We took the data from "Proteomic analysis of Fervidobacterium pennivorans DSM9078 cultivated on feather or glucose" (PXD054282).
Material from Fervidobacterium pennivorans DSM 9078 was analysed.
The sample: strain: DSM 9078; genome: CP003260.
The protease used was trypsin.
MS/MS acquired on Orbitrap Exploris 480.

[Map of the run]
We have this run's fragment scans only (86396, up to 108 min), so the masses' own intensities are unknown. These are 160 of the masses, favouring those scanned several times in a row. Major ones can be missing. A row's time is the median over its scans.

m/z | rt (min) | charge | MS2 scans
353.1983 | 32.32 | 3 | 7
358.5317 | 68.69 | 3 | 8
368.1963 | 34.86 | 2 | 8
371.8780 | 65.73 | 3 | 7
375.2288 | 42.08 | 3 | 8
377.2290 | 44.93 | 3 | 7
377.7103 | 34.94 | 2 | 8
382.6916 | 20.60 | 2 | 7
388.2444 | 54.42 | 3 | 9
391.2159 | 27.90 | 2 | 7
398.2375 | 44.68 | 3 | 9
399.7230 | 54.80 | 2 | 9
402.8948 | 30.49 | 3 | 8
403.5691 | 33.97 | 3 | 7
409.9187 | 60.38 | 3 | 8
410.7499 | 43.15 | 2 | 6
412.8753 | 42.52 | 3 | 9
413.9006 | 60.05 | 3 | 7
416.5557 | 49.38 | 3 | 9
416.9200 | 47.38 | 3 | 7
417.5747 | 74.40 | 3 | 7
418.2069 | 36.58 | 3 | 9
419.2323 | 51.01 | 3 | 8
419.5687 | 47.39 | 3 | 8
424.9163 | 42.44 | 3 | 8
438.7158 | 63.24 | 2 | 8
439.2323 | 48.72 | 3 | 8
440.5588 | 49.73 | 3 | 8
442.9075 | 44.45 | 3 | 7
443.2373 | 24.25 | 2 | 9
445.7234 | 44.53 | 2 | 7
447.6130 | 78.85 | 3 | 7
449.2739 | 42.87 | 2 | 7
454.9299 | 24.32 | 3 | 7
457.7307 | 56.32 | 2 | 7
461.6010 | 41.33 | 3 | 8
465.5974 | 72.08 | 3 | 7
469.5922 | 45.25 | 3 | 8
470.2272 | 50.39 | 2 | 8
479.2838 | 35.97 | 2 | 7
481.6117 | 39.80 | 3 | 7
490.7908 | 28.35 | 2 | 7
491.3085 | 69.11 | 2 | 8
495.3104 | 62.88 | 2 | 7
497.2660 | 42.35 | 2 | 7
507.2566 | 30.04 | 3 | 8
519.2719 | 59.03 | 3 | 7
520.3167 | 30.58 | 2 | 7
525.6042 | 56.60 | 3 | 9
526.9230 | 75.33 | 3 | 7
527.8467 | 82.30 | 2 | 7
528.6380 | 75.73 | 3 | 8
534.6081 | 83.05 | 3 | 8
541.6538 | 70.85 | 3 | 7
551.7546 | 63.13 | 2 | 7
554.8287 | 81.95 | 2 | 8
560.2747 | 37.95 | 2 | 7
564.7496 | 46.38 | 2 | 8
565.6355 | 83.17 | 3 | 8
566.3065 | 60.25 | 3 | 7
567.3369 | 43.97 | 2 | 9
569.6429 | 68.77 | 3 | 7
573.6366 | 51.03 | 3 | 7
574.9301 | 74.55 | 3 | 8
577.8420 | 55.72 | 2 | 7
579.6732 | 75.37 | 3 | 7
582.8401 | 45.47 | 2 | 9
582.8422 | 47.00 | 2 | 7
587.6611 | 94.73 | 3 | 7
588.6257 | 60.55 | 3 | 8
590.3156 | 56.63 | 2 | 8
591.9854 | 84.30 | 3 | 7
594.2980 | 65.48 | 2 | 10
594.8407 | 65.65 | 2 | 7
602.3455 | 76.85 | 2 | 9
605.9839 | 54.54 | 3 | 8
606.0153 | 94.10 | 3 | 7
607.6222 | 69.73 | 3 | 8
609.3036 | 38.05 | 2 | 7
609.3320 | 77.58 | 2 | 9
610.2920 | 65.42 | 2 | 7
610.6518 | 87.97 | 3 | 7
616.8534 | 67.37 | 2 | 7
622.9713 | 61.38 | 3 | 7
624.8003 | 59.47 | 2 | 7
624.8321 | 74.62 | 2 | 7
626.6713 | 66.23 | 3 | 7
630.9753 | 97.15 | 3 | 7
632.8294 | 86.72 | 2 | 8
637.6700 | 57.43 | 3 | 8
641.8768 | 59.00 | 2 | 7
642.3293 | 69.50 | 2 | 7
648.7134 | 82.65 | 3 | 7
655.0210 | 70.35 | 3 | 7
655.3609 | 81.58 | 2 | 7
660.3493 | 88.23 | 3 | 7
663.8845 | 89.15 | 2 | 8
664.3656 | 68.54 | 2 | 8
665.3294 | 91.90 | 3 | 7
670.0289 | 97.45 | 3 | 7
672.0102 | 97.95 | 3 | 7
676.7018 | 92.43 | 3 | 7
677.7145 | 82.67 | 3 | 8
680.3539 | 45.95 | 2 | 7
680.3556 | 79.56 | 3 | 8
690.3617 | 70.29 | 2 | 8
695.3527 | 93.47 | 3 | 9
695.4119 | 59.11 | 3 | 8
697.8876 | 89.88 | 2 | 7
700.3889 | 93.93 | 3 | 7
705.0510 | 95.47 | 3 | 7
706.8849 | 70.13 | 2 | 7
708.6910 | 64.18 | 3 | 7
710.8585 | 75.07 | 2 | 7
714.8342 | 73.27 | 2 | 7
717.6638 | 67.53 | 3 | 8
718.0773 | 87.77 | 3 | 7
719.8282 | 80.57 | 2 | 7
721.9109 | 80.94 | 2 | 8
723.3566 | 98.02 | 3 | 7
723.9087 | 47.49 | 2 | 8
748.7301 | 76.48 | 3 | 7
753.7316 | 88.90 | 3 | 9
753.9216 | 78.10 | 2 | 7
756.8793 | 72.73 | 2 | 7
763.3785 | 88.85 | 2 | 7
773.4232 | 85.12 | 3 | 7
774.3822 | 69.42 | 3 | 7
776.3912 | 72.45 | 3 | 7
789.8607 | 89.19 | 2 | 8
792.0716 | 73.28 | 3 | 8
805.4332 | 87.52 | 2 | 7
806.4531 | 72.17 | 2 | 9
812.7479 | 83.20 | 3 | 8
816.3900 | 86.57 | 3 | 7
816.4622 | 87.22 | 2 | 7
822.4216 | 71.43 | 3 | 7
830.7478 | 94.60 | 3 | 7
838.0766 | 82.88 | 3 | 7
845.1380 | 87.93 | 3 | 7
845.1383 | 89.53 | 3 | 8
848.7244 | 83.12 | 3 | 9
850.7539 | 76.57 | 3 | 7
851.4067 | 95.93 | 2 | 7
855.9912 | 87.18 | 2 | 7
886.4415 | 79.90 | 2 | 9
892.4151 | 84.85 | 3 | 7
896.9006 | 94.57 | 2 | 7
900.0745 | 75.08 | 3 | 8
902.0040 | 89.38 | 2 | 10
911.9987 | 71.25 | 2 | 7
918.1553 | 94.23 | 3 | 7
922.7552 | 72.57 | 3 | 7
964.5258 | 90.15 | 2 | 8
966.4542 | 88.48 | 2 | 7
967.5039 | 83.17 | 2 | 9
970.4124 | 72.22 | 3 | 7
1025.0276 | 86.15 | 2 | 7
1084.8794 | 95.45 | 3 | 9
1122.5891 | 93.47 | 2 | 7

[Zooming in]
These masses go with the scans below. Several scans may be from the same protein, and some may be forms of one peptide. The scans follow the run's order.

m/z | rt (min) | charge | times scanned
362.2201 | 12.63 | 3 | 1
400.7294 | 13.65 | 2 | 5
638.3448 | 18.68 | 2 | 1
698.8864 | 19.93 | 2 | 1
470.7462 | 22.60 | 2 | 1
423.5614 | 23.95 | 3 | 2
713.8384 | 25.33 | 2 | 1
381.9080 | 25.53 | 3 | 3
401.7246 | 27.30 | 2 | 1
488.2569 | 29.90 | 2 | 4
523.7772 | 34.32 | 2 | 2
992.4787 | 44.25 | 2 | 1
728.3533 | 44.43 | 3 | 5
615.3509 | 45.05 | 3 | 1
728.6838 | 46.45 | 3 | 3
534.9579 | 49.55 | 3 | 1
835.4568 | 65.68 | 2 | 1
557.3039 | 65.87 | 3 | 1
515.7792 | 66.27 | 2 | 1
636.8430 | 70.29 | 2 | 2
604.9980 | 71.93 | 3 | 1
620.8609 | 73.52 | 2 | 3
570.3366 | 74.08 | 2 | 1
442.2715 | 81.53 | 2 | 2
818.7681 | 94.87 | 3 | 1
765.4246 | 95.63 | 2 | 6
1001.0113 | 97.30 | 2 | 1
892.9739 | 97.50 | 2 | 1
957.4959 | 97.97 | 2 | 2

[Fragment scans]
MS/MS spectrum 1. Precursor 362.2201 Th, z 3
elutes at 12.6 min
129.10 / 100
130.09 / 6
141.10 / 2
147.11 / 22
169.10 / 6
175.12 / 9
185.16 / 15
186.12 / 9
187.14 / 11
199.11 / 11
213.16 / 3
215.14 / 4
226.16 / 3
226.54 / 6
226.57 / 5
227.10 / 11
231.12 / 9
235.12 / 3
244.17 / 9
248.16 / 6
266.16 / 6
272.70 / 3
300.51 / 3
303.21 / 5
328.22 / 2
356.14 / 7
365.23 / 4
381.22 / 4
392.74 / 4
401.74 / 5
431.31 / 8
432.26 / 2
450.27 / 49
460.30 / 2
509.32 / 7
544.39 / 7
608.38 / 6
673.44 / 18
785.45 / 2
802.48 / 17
Suggested sequence: GKPEEIKKR, secure
Protein: Chaperonin GroEL (groEL, H9U9J6)
Ions assigned:
450.27: y7²⁺
673.44: y5
802.48: y6
175.12: y1
186.12: b2
431.31: y3
356.14: internal PEE
544.39: y4
169.10: b2-NH3
303.21: y2
401.74: y6²⁺
392.74: y6-H2O²⁺
272.70: y4²⁺
300.51: y7³⁺
785.45: y6-NH3
328.22: y5-H2O²⁺

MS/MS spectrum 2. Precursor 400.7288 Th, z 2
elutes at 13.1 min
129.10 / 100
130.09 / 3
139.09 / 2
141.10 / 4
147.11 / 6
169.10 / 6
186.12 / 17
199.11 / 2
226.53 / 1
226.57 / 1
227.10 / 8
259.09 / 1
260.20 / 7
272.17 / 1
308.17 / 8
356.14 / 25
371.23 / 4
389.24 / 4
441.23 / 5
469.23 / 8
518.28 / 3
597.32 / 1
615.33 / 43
Against scan 1, this peptide measures about 284.20 Da lighter. The peaks in common include scan 1's b2. Shifted by that mass, divided by the ion's charge: that scan's y3 to 147.11 (y1 here), y4 to 260.20 (y2 here), y5 to 389.24 (y3 here), y6 to 518.28 (y4 here), y7²⁺ to 308.17 (y5²⁺ here).
Suggested sequence: GKPEEIK, secure
Protein: Chaperonin GroEL (groEL, H9U9J6)
Ions assigned:
129.10: y1-H2O
615.33: y5
356.14: internal PEE
186.12: b2
308.17: y5²⁺
469.23: internal PEEI
260.20: y2
147.11: y1
169.10: b2-NH3
371.23: y3-H2O
389.24: y3
518.28: y4
130.09: y1-NH3
597.32: y5-H2O

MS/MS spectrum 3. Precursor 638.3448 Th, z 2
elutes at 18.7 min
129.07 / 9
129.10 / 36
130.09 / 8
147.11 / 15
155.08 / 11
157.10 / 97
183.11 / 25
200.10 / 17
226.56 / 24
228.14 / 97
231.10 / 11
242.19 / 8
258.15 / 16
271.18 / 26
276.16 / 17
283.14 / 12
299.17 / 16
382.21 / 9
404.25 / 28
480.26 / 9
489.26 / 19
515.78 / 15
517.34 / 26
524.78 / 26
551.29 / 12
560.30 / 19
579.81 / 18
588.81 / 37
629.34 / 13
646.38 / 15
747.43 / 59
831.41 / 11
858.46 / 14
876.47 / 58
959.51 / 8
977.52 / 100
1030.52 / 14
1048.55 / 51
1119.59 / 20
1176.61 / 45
Suggested sequence: VGAATETELKEK, secure
Protein: Chaperonin GroEL (groEL, H9U9J6)
Ions assigned:
977.52: y8
228.14: b3
157.10: b2
747.43: y6
876.47: y7
1048.55: y9
1176.61: y11
588.81: y11²⁺
129.10: a2
404.25: y3
517.34: y4
271.18: a4
524.78: y9²⁺
1119.59: y10
560.30: y10²⁺
489.26: y8²⁺
579.81: y11-H2O²⁺
200.10: internal GAA
276.16: y2
258.15: y2-H2O
299.17: b4
147.11: y1
515.78: y9-H2O²⁺
646.38: y5
858.46: y7-H2O
629.34: precursor-H2O²⁺
551.29: y10-H2O²⁺
231.10: internal TE
129.07: internal GA
382.21: b5-H2O
480.26: y8-H2O²⁺
959.51: y8-H2O
130.09: y1-NH3
242.19: internal LK

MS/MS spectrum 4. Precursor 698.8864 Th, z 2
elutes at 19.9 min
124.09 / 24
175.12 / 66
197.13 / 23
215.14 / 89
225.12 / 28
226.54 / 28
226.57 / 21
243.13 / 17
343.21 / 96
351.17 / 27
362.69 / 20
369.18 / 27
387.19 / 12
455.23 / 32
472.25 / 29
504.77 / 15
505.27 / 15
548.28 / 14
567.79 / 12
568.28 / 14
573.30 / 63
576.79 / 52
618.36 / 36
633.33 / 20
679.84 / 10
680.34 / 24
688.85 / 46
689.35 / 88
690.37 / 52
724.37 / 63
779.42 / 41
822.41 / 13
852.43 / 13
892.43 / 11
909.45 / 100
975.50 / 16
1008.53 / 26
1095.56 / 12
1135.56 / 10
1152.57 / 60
Suggested sequence: KHRIEDALSATR, probable
Protein: Chaperonin GroEL (groEL, H9U9J6)
Ions assigned:
175.12: y1
690.37: precursor-NH3²⁺
779.42: b6
618.36: y6
975.50: y9

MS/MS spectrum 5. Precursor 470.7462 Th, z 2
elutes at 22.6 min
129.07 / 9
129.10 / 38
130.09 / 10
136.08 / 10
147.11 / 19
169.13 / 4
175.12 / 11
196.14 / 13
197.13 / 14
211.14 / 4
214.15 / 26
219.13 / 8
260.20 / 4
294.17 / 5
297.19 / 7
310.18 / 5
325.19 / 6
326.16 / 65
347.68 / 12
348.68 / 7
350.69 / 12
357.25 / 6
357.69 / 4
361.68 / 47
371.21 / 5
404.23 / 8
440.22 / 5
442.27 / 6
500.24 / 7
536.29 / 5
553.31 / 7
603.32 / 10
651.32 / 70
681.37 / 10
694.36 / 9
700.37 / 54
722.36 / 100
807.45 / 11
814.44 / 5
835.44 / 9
Suggested sequence: HRIEDALS, secure
Protein: Chaperonin GroEL (groEL, H9U9J6)
Ions assigned:
722.36: b6
651.32: b5
326.16: b5²⁺
361.68: b6²⁺
807.45: a7
835.44: b7
694.36: a6
219.13: y2
294.17: b2
536.29: b4

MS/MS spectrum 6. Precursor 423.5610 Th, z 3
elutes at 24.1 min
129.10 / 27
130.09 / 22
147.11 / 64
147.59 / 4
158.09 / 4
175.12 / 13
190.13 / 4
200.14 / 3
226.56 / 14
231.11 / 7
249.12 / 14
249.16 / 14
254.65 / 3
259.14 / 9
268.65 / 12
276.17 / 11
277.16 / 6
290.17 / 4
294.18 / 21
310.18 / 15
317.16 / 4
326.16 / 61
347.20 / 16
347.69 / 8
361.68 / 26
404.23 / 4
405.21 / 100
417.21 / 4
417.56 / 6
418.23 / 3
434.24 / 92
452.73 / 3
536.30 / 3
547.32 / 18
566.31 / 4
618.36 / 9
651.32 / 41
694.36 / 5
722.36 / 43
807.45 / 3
Compared with scan 4, the neutral mass is about 128.10 Da lighter. The peaks in common include that scan's y1 and y6. Moved by the same mass: scan 4's b6 to 651.32 (b5 here).
Suggested sequence: HRIEDALSATR, secure
Protein: Chaperonin GroEL (groEL, H9U9J6)
Ions assigned:
434.24: y4
326.16: b5²⁺
722.36: b6
651.32: b5
361.68: b6²⁺
547.32: y5
347.20: y3
175.12: y1
268.65: b4²⁺
276.17: y2
618.36: y6
259.14: y2-NH3
417.56: precursor-H2O³⁺
694.36: a6
317.16: b5-H2O²⁺
566.31: y10²⁺
417.21: y4-NH3
158.09: y1-NH3
147.59: b2²⁺
536.30: b4
418.23: b7²⁺
452.73: b8-H2O²⁺

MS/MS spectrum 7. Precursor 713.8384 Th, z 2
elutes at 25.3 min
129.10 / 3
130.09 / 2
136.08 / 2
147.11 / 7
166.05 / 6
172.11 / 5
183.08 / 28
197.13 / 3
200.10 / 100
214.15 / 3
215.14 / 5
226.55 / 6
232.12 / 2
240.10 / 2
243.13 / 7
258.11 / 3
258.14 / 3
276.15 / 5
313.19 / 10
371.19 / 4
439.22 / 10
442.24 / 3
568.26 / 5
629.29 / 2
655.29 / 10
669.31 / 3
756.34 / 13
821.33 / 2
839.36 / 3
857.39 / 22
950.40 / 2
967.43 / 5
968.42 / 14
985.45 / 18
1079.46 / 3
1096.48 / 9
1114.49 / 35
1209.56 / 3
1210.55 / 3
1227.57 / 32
Suggested sequence: AQIEQTTSEYEK, secure
Protein: Chaperonin GroEL (groEL, H9U9J6)
Ions assigned:
200.10: b2
1114.49: y9
1227.57: y10
183.08: b2-NH3
857.39: y7
985.45: y8
968.42: y8-NH3
756.34: y6
655.29: y5
313.19: b3
439.22: y3
1096.48: y9-H2O
243.13: internal IE
147.11: y1
568.26: y4
215.14: internal IE-CO
967.43: y8-H2O
172.11: a2
276.15: y2
371.19: internal QIE
129.10: y1-H2O
258.14: y2-H2O
1210.55: y10-NH3
669.31: y11-H2O²⁺
258.11: internal EQ
1209.56: y10-H2O
130.09: y1-NH3
136.08: imm(Y)
240.10: internal EQ-H2O

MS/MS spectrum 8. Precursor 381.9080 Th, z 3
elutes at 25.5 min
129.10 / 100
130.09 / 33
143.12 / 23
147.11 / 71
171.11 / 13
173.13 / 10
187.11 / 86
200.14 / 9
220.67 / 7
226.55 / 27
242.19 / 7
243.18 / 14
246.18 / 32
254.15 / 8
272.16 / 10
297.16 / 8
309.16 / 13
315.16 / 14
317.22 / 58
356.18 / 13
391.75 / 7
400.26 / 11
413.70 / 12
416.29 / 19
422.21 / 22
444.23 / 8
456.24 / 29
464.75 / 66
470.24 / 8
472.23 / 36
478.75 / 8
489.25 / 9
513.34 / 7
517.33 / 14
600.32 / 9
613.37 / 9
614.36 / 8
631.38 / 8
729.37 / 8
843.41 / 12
Suggested sequence: LKGTLNTVAVK, secure
Protein: Chaperonin GroEL (groEL, H9U9J6)
Ions assigned:
129.10: y1-H2O
147.11: y1
317.22: y3
130.09: y1-NH3
246.18: y2
416.29: y4
315.16: internal NTV
517.33: y5
400.26: b4
272.16: internal GTL
613.37: y6-H2O
297.16: internal NTV-H2O
254.15: internal GTL-H2O
631.38: y6
513.34: b5
242.19: b2

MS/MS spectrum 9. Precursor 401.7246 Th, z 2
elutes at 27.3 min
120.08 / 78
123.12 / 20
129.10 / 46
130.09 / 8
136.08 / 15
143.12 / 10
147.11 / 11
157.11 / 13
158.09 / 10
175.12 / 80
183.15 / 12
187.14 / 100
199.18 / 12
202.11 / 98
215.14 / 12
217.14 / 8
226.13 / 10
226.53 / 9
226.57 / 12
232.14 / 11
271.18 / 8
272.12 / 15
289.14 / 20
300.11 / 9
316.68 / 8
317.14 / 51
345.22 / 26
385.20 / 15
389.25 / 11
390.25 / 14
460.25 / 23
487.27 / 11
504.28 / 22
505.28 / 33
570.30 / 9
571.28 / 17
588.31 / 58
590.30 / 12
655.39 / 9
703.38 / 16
Suggested sequence: TLQDLGR, secure
Protein: Chaperonin GroEL (groEL, H9U9J6)
Ions assigned:
187.14: a2
175.12: y1
588.31: y5
345.22: y3
460.25: y4
571.28: y5-NH3
157.11: y1-H2O
215.14: b2
232.14: y2
158.09: y1-NH3
570.30: y5-H2O

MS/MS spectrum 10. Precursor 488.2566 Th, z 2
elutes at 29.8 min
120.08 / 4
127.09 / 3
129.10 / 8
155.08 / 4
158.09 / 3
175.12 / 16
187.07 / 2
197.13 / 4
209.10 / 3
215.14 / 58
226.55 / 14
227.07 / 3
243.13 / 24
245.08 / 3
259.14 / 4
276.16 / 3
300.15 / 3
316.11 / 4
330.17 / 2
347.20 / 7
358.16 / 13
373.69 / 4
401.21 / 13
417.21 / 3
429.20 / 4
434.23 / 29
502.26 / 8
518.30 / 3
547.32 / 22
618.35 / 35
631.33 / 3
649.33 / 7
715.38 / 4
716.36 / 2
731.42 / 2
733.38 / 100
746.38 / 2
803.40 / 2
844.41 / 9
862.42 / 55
Relative to scan 6, this peptide measures about 293.16 Da lighter. The peaks in common include scan 6's y1, y2, y4, y5 and y6. Shifted by that mass: scan 6's b4 to 243.13 (b2 here), b5 to 358.16 (b3 here), b6 to 429.20 (b4 here).
Suggested sequence: IEDALSATR, secure
Protein: Chaperonin GroEL (groEL, H9U9J6)
Ions assigned:
733.38: y7
215.14: a2
862.42: y8
618.35: y6
434.23: y4
243.13: b2
547.32: y5
175.12: y1
358.16: b3
844.41: y8-H2O
259.14: y2-NH3
316.11: internal EDA
429.20: b4
158.09: y1-NH3
245.08: internal ED
300.15: internal DAL
276.16: y2
417.21: y4-NH3
227.07: internal ED-H2O
716.36: y7-NH3
330.17: y3-NH3
187.07: internal DA

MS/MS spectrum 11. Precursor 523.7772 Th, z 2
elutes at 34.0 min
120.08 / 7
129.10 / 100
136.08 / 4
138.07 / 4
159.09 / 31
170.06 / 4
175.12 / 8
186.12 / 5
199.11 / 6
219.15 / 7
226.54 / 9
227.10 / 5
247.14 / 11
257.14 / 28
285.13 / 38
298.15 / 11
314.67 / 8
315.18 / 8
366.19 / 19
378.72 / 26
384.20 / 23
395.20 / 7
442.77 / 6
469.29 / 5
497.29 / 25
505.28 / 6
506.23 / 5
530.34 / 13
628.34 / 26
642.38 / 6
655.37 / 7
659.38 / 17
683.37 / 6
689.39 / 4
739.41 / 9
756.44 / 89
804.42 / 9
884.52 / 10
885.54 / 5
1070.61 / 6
Compared with scan 10, the neutral mass is about 71.04 Da heavier. Shifted by that mass: scan 10's y4 to 505.28 (y5 here), y6 to 689.39 (y7 here), y7 to 804.42 (y8 here).
Suggested sequence: IEDALSATRA, favoured
Protein: Chaperonin GroEL (groEL, H9U9J6), if the peptide is right
Ions assigned:
804.42: y8
505.28: y5
689.39: y7

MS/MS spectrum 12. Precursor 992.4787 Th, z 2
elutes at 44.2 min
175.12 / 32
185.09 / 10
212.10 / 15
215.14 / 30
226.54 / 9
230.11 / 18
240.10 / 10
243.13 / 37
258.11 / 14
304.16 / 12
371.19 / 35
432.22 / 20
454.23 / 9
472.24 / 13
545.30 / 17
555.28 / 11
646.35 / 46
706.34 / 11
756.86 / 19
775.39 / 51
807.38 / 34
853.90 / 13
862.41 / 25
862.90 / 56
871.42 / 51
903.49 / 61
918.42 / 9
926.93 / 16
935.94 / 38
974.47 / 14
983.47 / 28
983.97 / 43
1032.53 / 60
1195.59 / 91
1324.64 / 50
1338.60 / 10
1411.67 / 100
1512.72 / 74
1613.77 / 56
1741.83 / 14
Suggested sequence: IEQTTSEYEKETLQER, secure
Protein: Chaperonin GroEL (groEL, H9U9J6)
Ions assigned:
1411.67: y11
1195.59: y9
1512.72: y12
903.49: y7
1032.53: y8
862.90: y14-NH3²⁺
1613.77: y13
871.42: y14²⁺
775.39: y6
1324.64: y10
646.35: y5
983.97: precursor-NH3²⁺
935.94: y15²⁺
243.13: b2
371.19: b3
807.38: y13²⁺
175.12: y1
215.14: a2
983.47: precursor-H2O²⁺
862.41: y14-H2O²⁺
432.22: y3
756.86: y12²⁺
230.11: internal QT
545.30: y4
926.93: y15-H2O²⁺
212.10: internal QT-H2O
258.11: internal EQ
1741.83: y14
472.24: b4
304.16: y2
555.28: b5-H2O
706.34: y11²⁺
240.10: internal EQ-H2O
1338.60: b11
454.23: b4-H2O

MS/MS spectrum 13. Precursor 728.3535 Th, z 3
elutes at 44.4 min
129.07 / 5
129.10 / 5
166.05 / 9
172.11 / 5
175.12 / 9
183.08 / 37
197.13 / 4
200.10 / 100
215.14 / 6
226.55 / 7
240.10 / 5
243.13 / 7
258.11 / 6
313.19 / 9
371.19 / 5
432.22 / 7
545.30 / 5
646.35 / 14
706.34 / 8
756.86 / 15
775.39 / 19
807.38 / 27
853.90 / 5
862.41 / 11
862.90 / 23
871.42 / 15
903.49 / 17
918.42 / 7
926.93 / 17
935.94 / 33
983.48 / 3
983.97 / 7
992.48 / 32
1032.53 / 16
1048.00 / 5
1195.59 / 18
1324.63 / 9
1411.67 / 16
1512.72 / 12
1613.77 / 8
Compared with scan 12, the neutral mass is about 199.10 Da heavier. Shared peaks include scan 12's y11, y11²⁺, y12, y12²⁺, y13, y13²⁺, y14²⁺ and y15²⁺.
Suggested sequence: AQIEQTTSEYEKETLQER, secure
Protein: Chaperonin GroEL (groEL, H9U9J6)
Ions assigned:
200.10: b2
183.08: b2-NH3
935.94: y15²⁺
992.48: y16²⁺
807.38: y13²⁺
862.90: y14-NH3²⁺
775.39: y6
1195.59: y9
903.49: y7
926.93: y15-H2O²⁺
1411.67: y11
1032.53: y8
871.42: y14²⁺
756.86: y12²⁺
646.35: y5
1512.72: y12
862.41: y14-H2O²⁺
175.12: y1
313.19: b3
1324.63: y10
706.34: y11²⁺
1613.77: y13
983.97: y16-NH3²⁺
243.13: internal IE
432.22: y3
215.14: internal TL
258.11: internal EQ
240.10: internal EQ-H2O
172.11: a2
1048.00: y17-NH3²⁺
371.19: internal QIE
545.30: y4
197.13: internal TL-H2O
983.48: y16-H2O²⁺

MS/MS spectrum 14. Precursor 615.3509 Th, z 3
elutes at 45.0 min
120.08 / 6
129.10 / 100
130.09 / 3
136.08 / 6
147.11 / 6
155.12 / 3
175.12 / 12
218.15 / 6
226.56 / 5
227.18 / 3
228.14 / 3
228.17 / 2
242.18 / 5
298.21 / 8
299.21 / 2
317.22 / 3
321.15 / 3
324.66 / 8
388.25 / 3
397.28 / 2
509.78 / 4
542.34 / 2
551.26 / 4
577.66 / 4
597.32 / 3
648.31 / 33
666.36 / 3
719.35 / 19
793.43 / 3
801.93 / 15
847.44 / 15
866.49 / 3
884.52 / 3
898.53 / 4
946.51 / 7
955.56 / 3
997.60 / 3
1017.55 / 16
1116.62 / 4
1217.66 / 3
Compared with scan 8, the neutral mass is about 700.33 Da heavier. The peaks in common include that scan's b2. Moved by the same mass: that scan's y1 to 847.44 (y8 here), y2 to 946.51 (y9 here), y3 to 1017.55 (y10 here), y4 to 1116.62 (y11 here), y5 to 1217.66 (y12 here).
Suggested sequence: LKGTLNTVAVKAPGFGDR, secure
Protein: Chaperonin GroEL (groEL, H9U9J6)
Ions assigned:
648.31: y6
719.35: y7
1017.55: y10
801.93: y16²⁺
847.44: y8
175.12: y1
324.66: y6²⁺
946.51: y9
120.08: imm(F)
242.18: b2
551.26: y5
1116.62: y11
898.53: b9
577.66: y17³⁺
228.14: internal LN
997.60: b10
666.36: y13²⁺
793.43: y16-NH3²⁺
1217.66: y12

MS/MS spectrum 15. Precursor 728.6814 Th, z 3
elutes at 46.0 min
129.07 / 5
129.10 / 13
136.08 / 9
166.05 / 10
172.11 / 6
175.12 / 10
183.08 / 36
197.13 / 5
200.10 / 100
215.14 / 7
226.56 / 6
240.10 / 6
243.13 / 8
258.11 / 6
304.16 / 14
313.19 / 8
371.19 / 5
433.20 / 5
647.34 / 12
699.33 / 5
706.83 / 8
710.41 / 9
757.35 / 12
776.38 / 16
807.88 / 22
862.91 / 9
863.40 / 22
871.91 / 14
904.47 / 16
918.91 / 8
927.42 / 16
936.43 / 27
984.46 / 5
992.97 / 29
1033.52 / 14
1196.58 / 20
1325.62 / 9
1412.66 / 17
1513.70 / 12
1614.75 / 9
Against scan 13, the neutral mass is about 0.98 Da heavier. Recurring here: that scan's b2, b3 and y1. Moved by the same mass: scan 13's y3 to 433.20, y5 to 647.34, y6 to 776.38, y7 to 904.47, y8 to 1033.52.
Suggested sequence: AQIEQTTSEYEKETLQ[Deamidated]ER, secure
Protein: Chaperonin GroEL (groEL, H9U9J6)
Ions assigned:
200.10: b2
183.08: b2-NH3
992.97: y16²⁺
936.43: y15²⁺
863.40: y14-NH3²⁺
807.88: y13²⁺
1196.58: y9
1412.66: y11
904.47: y7
776.38: y6
927.42: y15-H2O²⁺
1033.52: y8
871.91: y14²⁺
304.16: y2
757.35: y12²⁺
1513.70: y12
647.34: y5
175.12: y1
1614.75: y13
862.91: y14-H2O²⁺
1325.62: y10
136.08: imm(Y)
243.13: internal IE
706.83: y11²⁺
313.19: b3
215.14: internal TL
172.11: a2
240.10: internal EQ-H2O
258.11: internal EQ
197.13: internal TL-H2O
984.46: y16-NH3²⁺
371.19: internal QIE
433.20: y3

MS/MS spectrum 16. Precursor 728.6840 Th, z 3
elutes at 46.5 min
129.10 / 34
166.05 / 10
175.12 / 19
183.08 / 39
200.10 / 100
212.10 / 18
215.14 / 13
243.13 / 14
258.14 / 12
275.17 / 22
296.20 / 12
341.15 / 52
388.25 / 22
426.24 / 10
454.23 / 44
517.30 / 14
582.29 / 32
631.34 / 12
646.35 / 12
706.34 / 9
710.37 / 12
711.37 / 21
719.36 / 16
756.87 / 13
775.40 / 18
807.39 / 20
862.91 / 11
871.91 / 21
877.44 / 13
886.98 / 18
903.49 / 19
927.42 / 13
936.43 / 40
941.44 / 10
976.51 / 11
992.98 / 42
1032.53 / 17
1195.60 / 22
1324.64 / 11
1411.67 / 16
Same precursor as scan 15 and at about the same time. A modification may sit on another residue here, which would move the fragments between the two sites. Recurring here: scan 15's b2, y1, y14²⁺, y15²⁺ and y16²⁺.
Suggested sequence: AQIEQ[Deamidated]TTSEYEKETLQER, secure
Protein: Chaperonin GroEL (groEL, H9U9J6)
Ions assigned:
200.10: b2
992.98: y16²⁺
936.43: y15²⁺
183.08: b2-NH3
1195.60: y9
871.91: y14²⁺
807.39: y13²⁺
903.49: y7
175.12: y1
775.40: y6
1032.53: y8
1411.67: y11
243.13: internal IE
927.42: y15-H2O²⁺
756.87: y12²⁺
215.14: internal TL
258.14: internal EK
646.35: y5
1324.64: y10
862.91: y14-H2O²⁺
706.34: y11²⁺

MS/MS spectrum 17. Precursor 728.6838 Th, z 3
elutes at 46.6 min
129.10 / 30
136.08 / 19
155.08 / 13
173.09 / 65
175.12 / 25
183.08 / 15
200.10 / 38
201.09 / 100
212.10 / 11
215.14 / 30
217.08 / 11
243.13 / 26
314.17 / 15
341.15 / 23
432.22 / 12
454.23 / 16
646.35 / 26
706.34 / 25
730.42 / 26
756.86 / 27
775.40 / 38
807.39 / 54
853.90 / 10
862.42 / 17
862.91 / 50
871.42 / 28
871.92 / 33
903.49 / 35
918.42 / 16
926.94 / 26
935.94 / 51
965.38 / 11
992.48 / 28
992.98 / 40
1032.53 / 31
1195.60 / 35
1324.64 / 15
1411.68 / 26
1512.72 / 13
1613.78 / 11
Suggested sequence: AQ[Deamidated]IEQTTSEYEKETLQER, uncertain; or AQIEQTTSEYEKETLQER with an M+1 precursor, uncertain
Protein: Chaperonin GroEL (groEL, H9U9J6)
Ions assigned for the first candidate:
201.09: b2
173.09: a2
807.39: y13²⁺
935.94: y15²⁺
862.91: y14-NH3²⁺
992.98: y16²⁺ 13C
775.40: y6
903.49: y7
1195.60: y9
871.92: y14²⁺ 13C
1032.53: y8
215.14: internal TL
871.42: y14²⁺
992.48: y16²⁺
756.86: y12²⁺
243.13: internal Q[Deamidated]I
1411.68: y11
926.94: y15-H2O²⁺
646.35: y5
175.12: y1
706.34: y11²⁺
136.08: imm(Y)
862.42: y14-H2O²⁺
1324.64: y10
183.08: b2-H2O
314.17: b3
1512.72: y12
432.22: y3
1613.78: y13
217.08: internal SE

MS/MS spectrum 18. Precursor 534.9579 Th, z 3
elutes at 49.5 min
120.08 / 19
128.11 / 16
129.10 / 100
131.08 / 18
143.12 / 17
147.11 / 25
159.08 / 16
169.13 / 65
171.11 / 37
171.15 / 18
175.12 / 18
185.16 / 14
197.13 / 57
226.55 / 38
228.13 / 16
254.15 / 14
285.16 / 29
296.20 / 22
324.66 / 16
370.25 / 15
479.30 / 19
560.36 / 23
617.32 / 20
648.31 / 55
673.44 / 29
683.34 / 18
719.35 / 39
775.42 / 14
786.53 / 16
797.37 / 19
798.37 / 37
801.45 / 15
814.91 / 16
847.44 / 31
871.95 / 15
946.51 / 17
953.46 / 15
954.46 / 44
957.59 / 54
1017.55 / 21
Compared with scan 14, the neutral mass is about 241.18 Da lighter. Shared peaks include scan 14's y1, y6, y6²⁺, y7, y8, y9 and y10.
Suggested sequence: GTLNTVAVKAPGFGDR, probable
Protein: Chaperonin GroEL (groEL, H9U9J6)
Ions assigned:
648.31: y6
719.35: y7
847.44: y8
1017.55: y10
120.08: imm(F)
131.08: a2
175.12: y1
946.51: y9
159.08: b2
324.66: y6²⁺
370.25: internal AVKA
254.15: b3-H2O
Probable second peptide in the scan: IGNLIVWKK, charge 2, m/z 535.84; its peaks: y1 147.11, b2 171.11, b3 285.16, y4 560.36, y5 673.44, y6 786.53, y8 957.59

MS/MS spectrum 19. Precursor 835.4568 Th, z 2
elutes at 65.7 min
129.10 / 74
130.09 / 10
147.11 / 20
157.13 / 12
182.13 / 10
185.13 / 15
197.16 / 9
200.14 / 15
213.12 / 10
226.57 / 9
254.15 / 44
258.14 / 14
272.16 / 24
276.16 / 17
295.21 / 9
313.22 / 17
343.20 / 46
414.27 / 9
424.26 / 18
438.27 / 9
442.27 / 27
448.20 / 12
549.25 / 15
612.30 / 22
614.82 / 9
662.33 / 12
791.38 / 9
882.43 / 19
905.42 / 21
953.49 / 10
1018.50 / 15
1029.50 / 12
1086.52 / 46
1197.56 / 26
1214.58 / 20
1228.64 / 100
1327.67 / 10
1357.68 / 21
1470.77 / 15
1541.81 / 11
Suggested sequence: KAIEPLLNELTGDEK, secure
Protein: Chaperonin GroEL (groEL, H9U9J6)
Ions assigned:
1228.64: y11
129.10: y1-H2O
254.15: internal LTG-H2O
442.27: b4
272.16: internal LTG
905.42: y8
1357.68: y12
147.11: y1
424.26: b4-H2O
276.16: y2
313.22: b3
549.25: y5
1470.77: y13
1018.50: y9
200.14: b2
185.13: internal AI
258.14: y2-H2O
448.20: y4
662.33: y6
157.13: internal AI-CO
1541.81: y14
130.09: y1-NH3
182.13: b2-H2O
614.82: y11²⁺
791.38: y7
295.21: b3-H2O
414.27: a4
438.27: internal PLLN

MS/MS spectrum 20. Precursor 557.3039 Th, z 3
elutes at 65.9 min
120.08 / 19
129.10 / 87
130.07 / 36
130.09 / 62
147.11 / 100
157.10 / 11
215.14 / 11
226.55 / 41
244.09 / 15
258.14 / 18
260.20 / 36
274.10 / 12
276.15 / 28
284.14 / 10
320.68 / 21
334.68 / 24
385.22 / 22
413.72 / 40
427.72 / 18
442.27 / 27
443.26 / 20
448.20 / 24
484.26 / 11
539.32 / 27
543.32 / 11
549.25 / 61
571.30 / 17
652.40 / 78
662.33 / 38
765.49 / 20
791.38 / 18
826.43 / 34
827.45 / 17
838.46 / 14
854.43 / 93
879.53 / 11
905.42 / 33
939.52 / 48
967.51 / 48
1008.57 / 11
Same neutral mass as scan 19, in a different charge state and at about the same time. Recurring here: that scan's b4, y1, y2, y4, y5, y6, y7 and y8.
Suggested sequence: KAIEPLLNELTGDEK, secure
Protein: Chaperonin GroEL (groEL, H9U9J6)
Ions assigned:
147.11: y1
129.10: y1-H2O
652.40: b6
130.09: y1-NH3
549.25: y5
662.33: y6
905.42: y8
276.15: y2
442.27: b4
539.32: b5
448.20: y4
765.49: b7
791.38: y7
258.14: y2-H2O
244.09: internal NE
274.10: internal TGD
879.53: b8
215.14: internal LT
1008.57: b9

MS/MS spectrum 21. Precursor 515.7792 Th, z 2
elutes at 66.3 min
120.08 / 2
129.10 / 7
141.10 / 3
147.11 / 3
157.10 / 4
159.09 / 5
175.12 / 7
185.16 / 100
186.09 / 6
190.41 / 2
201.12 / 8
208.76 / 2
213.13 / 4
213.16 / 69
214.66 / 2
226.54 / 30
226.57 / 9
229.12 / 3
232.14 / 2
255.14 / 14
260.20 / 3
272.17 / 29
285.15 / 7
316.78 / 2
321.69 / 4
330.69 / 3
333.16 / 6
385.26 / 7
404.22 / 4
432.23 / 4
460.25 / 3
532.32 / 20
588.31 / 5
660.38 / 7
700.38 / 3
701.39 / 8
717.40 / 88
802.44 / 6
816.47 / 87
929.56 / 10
Compared with scan 9, the neutral mass is about 228.11 Da heavier. The peaks in common include scan 9's y1, y2, y4 and y5.
Suggested sequence: DLTLQDLGR, probable
Protein: Chaperonin GroEL (groEL, H9U9J6)
Ions assigned:
201.12: a2
701.39: y6
175.12: y1
802.44: y7
588.31: y5
229.12: b2
460.25: y4
232.14: y2

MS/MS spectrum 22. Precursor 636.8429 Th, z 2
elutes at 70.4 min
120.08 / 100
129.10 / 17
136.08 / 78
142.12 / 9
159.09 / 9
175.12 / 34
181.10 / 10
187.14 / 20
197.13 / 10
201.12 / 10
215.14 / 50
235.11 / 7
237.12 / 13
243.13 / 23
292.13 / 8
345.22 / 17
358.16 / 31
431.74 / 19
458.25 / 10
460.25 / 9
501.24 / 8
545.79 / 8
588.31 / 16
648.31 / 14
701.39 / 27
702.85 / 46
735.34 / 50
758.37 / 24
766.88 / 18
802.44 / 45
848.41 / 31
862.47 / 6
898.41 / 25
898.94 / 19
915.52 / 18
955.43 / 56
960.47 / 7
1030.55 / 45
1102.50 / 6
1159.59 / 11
Against scan 21, this peptide measures about 242.13 Da heavier. Recurring here: that scan's y1, y4, y5, y6 and y7.
Suggested sequence: LEDLTLQDLGR, secure
Protein: Chaperonin GroEL (groEL, H9U9J6)
Ions assigned:
215.14: a2
802.44: y7
1030.55: y9
175.12: y1
358.16: b3
701.39: y6
243.13: b2
915.52: y8
345.22: y3
588.31: y5
1159.59: y10
460.25: y4

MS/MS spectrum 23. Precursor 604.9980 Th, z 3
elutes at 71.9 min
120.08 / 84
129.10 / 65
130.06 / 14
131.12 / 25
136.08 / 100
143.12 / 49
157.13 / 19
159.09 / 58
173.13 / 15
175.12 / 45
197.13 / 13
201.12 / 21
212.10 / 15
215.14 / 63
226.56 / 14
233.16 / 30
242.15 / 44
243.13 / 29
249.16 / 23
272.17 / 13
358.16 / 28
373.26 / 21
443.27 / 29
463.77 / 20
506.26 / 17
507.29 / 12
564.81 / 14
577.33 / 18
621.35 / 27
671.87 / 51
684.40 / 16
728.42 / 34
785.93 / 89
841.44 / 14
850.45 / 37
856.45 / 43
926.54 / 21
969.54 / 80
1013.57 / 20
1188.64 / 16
Against scan 22, this peptide measures about 540.30 Da heavier. Shared peaks include scan 22's b2, b3 and y1.
Suggested sequence: LEDLTLQDLGRADVVR, secure
Protein: Chaperonin GroEL (groEL, H9U9J6)
Ions assigned:
785.93: y14²⁺
215.14: a2
671.87: y12²⁺
175.12: y1
850.45: y15²⁺
728.42: y13²⁺
443.27: y8²⁺
243.13: b2
358.16: b3
621.35: y11²⁺
373.26: y3
841.44: y15-H2O²⁺
564.81: y10²⁺

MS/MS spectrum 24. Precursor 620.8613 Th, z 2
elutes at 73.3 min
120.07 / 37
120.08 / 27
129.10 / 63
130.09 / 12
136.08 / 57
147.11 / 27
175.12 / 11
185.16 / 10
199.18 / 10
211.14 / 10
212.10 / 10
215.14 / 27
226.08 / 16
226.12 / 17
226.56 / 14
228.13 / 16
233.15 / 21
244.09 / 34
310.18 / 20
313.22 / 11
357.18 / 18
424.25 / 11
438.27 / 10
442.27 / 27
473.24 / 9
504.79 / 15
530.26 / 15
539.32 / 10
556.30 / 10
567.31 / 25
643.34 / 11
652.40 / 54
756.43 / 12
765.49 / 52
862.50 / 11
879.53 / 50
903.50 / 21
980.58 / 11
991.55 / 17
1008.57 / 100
Relative to scan 20, the neutral mass is about 429.18 Da lighter. The peaks in common include scan 20's b4, b5, b6, b7, b8 and b9. Moved by the same mass: scan 20's y5 to 120.07 (y1 here), y6 to 233.15 (y2 here).
Suggested sequence: KAIEPLLNELT, secure
Protein: Chaperonin GroEL (groEL, H9U9J6)
Ions assigned:
1008.57: b9
652.40: b6
765.49: b7
879.53: b8
120.07: y1
244.09: internal NE
215.14: y2-H2O
442.27: b4
567.31: internal PLLNE
233.15: y2
357.18: internal LNE
991.55: b9-NH3
226.08: internal NE-H2O
228.13: internal LN
504.79: b9²⁺
862.50: b8-NH3
313.22: b3
424.25: b4-H2O
980.58: a9
539.32: b5
211.14: internal PL
438.27: internal PLLN

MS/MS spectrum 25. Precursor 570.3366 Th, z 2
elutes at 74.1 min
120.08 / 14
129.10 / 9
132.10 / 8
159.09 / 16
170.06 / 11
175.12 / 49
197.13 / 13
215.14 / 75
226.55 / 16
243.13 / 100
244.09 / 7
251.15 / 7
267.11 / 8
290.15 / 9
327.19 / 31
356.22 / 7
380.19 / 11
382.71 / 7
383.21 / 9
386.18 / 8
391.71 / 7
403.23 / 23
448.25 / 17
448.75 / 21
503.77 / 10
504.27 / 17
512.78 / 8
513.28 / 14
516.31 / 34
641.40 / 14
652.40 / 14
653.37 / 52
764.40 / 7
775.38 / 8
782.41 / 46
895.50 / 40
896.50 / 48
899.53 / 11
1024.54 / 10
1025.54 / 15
Suggested sequence: KAIEPLLNEL, uncertain
Protein: Chaperonin GroEL (groEL, H9U9J6), if the peptide is right
Ions assigned:
243.13: y2-H2O
652.40: b6
132.10: y1

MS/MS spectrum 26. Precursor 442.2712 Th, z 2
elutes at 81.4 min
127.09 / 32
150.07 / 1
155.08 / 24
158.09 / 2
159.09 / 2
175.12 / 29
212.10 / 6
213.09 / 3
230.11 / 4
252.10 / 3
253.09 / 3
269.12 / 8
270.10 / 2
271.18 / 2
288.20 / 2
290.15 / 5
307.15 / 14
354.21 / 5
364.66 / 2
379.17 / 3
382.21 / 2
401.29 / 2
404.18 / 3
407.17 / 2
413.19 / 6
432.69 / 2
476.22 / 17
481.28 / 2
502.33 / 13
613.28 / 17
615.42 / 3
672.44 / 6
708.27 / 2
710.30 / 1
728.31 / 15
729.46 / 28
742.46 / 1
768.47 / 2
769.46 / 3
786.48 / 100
Suggested sequence: PGGGITLLR, secure
Protein: Chaperonin GroEL (groEL, H9U9J6)
Ions assigned:
786.48: y8
127.09: a2
175.12: y1
729.46: y7
155.08: b2
502.33: y4
269.12: b4
672.44: y6
212.10: b3
354.21: a5
615.42: y5
769.46: y8-NH3
158.09: y1-NH3
271.18: y2-NH3
401.29: y3
288.20: y2
768.47: y8-H2O
382.21: b5

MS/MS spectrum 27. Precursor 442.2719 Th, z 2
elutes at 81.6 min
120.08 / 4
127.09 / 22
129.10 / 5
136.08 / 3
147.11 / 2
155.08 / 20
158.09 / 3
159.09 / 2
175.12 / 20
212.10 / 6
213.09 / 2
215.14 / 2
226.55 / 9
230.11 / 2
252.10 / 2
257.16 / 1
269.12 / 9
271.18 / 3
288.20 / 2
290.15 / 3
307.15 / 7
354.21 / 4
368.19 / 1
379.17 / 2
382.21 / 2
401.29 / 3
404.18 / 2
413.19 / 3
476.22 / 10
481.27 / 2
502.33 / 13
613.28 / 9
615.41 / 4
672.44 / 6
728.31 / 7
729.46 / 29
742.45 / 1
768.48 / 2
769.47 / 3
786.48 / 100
The same precursor as scan 26 and at about the same time. Recurring here: scan 26's y1, y2, y3, y4, y5, y6, y7 and y8.
Suggested sequence: PGGGITLLR, secure
Protein: Chaperonin GroEL (groEL, H9U9J6)
Ions assigned:
786.48: y8
729.46: y7
127.09: a2
175.12: y1
155.08: b2
502.33: y4
269.12: b4
672.44: y6
212.10: b3
354.21: a5
615.41: y5
158.09: y1-NH3
271.18: y2-NH3
401.29: y3
288.20: y2
768.48: y8-H2O
382.21: b5
215.14: internal IT

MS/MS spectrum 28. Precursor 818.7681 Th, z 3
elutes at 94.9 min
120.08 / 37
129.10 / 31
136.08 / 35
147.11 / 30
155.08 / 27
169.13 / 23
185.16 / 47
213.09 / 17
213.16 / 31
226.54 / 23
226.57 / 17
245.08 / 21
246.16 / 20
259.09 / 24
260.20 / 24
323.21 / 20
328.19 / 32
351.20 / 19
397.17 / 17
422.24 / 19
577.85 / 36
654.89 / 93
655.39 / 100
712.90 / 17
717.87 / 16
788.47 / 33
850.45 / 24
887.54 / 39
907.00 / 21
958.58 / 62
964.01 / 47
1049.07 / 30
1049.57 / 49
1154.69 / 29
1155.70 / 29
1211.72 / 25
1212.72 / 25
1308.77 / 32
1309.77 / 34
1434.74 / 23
Suggested sequence: EEVGINLEDLTLQDLGRADVVR, uncertain
Protein: Chaperonin GroEL (groEL, H9U9J6), if the peptide is right
Ions assigned:
1049.57: y19²⁺ 13C
964.01: y17²⁺
1049.07: y19²⁺
259.09: b2
850.45: y15²⁺
907.00: y16²⁺
397.17: b4-H2O

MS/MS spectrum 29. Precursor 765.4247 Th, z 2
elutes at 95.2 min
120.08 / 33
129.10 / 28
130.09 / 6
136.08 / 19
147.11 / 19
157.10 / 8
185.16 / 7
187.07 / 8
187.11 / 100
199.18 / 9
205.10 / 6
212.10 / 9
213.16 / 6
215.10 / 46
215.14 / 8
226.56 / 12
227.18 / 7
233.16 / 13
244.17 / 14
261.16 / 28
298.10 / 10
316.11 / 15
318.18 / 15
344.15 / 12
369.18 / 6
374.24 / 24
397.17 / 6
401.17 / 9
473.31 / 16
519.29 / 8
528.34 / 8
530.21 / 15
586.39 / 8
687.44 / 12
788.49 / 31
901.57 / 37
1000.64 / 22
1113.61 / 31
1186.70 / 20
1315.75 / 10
Suggested sequence: DVEGEVLTTLVLNK, secure
Protein: Chaperonin GroEL (groEL, H9U9J6)
Ions assigned:
187.11: a2
215.10: b2
901.57: y8
788.49: y7
261.16: y2
129.10: y1-H2O
374.24: y3
1000.64: y9
1186.70: y11
147.11: y1
473.31: y4
530.21: b5
316.11: internal EGE
344.15: b3
687.44: y6
298.10: internal EGE-H2O
1315.75: y12
401.17: b4
215.14: internal LT
586.39: y5
187.07: internal EG
185.16: internal VL-CO
130.09: y1-NH3
213.16: internal VL

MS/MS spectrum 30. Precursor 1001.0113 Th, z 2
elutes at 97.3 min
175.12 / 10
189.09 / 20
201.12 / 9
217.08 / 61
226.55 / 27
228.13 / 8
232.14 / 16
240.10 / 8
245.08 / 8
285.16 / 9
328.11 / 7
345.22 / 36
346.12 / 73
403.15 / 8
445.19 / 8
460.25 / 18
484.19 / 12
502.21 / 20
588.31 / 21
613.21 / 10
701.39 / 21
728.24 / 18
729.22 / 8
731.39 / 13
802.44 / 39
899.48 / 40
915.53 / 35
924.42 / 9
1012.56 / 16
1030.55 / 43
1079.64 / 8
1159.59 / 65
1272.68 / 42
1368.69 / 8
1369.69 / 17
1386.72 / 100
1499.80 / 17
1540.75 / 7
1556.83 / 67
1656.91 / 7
Compared with scan 22, this peptide measures about 728.34 Da heavier. Shared peaks include that scan's y3, y4, y5, y6, y7, y8, y9 and y10.
Suggested sequence: SEEVGINLEDLTLQDLGR, secure
Protein: Chaperonin GroEL (groEL, H9U9J6)
Ions assigned:
1386.72: y12
346.12: b3
1556.83: y14
1159.59: y10
217.08: b2
1030.55: y9
1272.68: y11
802.44: y7
345.22: y3
915.53: y8
701.39: y6
588.31: y5
502.21: b5
189.09: a2
460.25: y4
1369.69: y12-NH3
1499.80: y13
232.14: y2
175.12: y1
285.16: internal GIN
228.13: internal IN
445.19: b4
245.08: internal ED
328.11: b3-H2O

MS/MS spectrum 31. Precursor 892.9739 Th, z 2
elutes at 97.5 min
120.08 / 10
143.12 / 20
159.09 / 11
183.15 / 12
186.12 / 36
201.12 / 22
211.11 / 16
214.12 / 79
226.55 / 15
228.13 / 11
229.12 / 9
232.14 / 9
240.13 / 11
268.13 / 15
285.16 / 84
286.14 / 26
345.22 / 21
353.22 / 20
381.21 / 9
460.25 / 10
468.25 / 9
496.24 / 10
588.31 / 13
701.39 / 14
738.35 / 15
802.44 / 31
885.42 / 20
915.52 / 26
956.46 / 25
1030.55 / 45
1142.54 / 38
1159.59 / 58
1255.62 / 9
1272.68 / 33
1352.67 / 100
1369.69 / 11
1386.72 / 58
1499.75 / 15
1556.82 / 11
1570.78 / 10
Against scan 30, this peptide measures about 216.07 Da lighter. Recurring here: that scan's y6, y7, y8, y9, y10, y11, y12 and y14. Shifted by that mass: scan 30's b4 to 229.12 (b2 here), b5 to 286.14 (b3 here).
Suggested sequence: EVGINLEDLTLQDLGR, secure
Protein: Chaperonin GroEL (groEL, H9U9J6)
Ions assigned:
285.16: internal GIN
1159.59: y10
1386.72: y12
1030.55: y9
1272.68: y11
802.44: y7
915.52: y8
286.14: b3
201.12: a2
345.22: y3
211.11: b2-H2O
268.13: b3-H2O
701.39: y6
588.31: y5
1556.82: y14
228.13: internal IN
1369.69: y12-NH3
496.24: b5-NH3
460.25: y4
232.14: y2
381.21: b4-H2O
229.12: b2

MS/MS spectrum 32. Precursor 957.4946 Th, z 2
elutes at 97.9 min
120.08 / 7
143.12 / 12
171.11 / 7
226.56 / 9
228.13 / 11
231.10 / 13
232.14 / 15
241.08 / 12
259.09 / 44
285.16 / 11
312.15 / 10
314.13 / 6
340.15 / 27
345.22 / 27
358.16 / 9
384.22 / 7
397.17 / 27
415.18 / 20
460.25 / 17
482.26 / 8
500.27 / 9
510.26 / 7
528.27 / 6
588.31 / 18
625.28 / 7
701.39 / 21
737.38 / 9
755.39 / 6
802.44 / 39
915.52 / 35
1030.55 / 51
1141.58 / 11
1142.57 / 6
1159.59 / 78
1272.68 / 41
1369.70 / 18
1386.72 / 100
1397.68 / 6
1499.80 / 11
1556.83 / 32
Against scan 30, the neutral mass is about 87.03 Da lighter. Shared peaks include scan 30's y7, y8, y9, y10, y11, y12, y13 and y14. Moved by the same mass: scan 30's b3 to 259.09 (b2 here), b4 to 358.16 (b3 here), b5 to 415.18 (b4 here).
Suggested sequence: EEVGINLEDLTLQDLGR, secure
Protein: Chaperonin GroEL (groEL, H9U9J6)
Ions assigned:
1386.72: y12
1159.59: y10
1030.55: y9
259.09: b2
1272.68: y11
802.44: y7
915.52: y8
1556.83: y14
345.22: y3
340.15: b3-H2O
397.17: b4-H2O
701.39: y6
415.18: b4
588.31: y5
1369.70: y12-NH3
460.25: y4
232.14: y2
231.10: a2
143.12: internal GI-CO
241.08: b2-H2O
285.16: internal GIN
228.13: internal IN
1499.80: y13
1141.58: y10-H2O
500.27: a5
358.16: b3
737.38: b7-H2O
625.28: b6-NH3
510.26: b5-H2O
384.22: internal VGIN
171.11: internal GI
528.27: b5
1142.57: y10-NH3
755.39: b7

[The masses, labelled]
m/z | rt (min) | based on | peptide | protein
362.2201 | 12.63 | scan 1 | GKPEEIKKR | groEL
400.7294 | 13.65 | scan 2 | GKPEEIK | groEL
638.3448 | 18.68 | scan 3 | VGAATETELKEK | groEL
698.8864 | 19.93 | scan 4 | KHRIEDALSATR | groEL
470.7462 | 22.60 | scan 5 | HRIEDALS | groEL
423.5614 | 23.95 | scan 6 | HRIEDALSATR | groEL
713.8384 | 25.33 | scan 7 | AQIEQTTSEYEK | groEL
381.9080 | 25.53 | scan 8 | LKGTLNTVAVK | groEL
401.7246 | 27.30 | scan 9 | TLQDLGR | groEL
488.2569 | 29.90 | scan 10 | IEDALSATR | groEL
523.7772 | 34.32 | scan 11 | IEDALSATRA (uncertain) | groEL, if the peptide is right
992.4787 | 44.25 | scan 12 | IEQTTSEYEKETLQER | groEL
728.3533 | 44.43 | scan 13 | AQIEQTTSEYEKETLQER | groEL
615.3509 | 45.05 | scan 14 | LKGTLNTVAVKAPGFGDR | groEL
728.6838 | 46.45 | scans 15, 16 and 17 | AQIEQ[Deamidated]TTSEYEKETLQER | groEL
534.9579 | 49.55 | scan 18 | GTLNTVAVKAPGFGDR | groEL
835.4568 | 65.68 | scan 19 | KAIEPLLNELTGDEK | groEL
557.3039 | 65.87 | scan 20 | KAIEPLLNELTGDEK | groEL
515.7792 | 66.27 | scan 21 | DLTLQDLGR | groEL
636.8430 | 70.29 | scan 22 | LEDLTLQDLGR | groEL
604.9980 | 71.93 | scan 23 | LEDLTLQDLGRADVVR | groEL
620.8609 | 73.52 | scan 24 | KAIEPLLNELT | groEL
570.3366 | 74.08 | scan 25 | KAIEPLLNEL (uncertain) | groEL, if the peptide is right
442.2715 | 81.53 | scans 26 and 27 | PGGGITLLR | groEL
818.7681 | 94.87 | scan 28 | EEVGINLEDLTLQDLGRADVVR (uncertain) | groEL, if the peptide is right
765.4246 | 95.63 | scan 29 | DVEGEVLTTLVLNK | groEL
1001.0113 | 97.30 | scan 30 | SEEVGINLEDLTLQDLGR | groEL
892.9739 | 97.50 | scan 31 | EVGINLEDLTLQDLGR | groEL
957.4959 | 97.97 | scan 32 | EEVGINLEDLTLQDLGR | groEL

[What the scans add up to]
- Scans 1, 2, 3, 4, 5, 6, 7, 8, 9, 10, 12, 13, 14, 15, 16, 17, 18, 19, 20, 21, 22, 23, 24, 26, 27, 29, 30, 31 and 32: 24 peptides of Chaperonin GroEL (groEL, H9U9J6). These scans cover residues 251-282, 300-322, 335-343, 349-366, 379-402, 411-419 and 422-436 of its 538 residues. Scans 11, 25 and 28 may belong here too.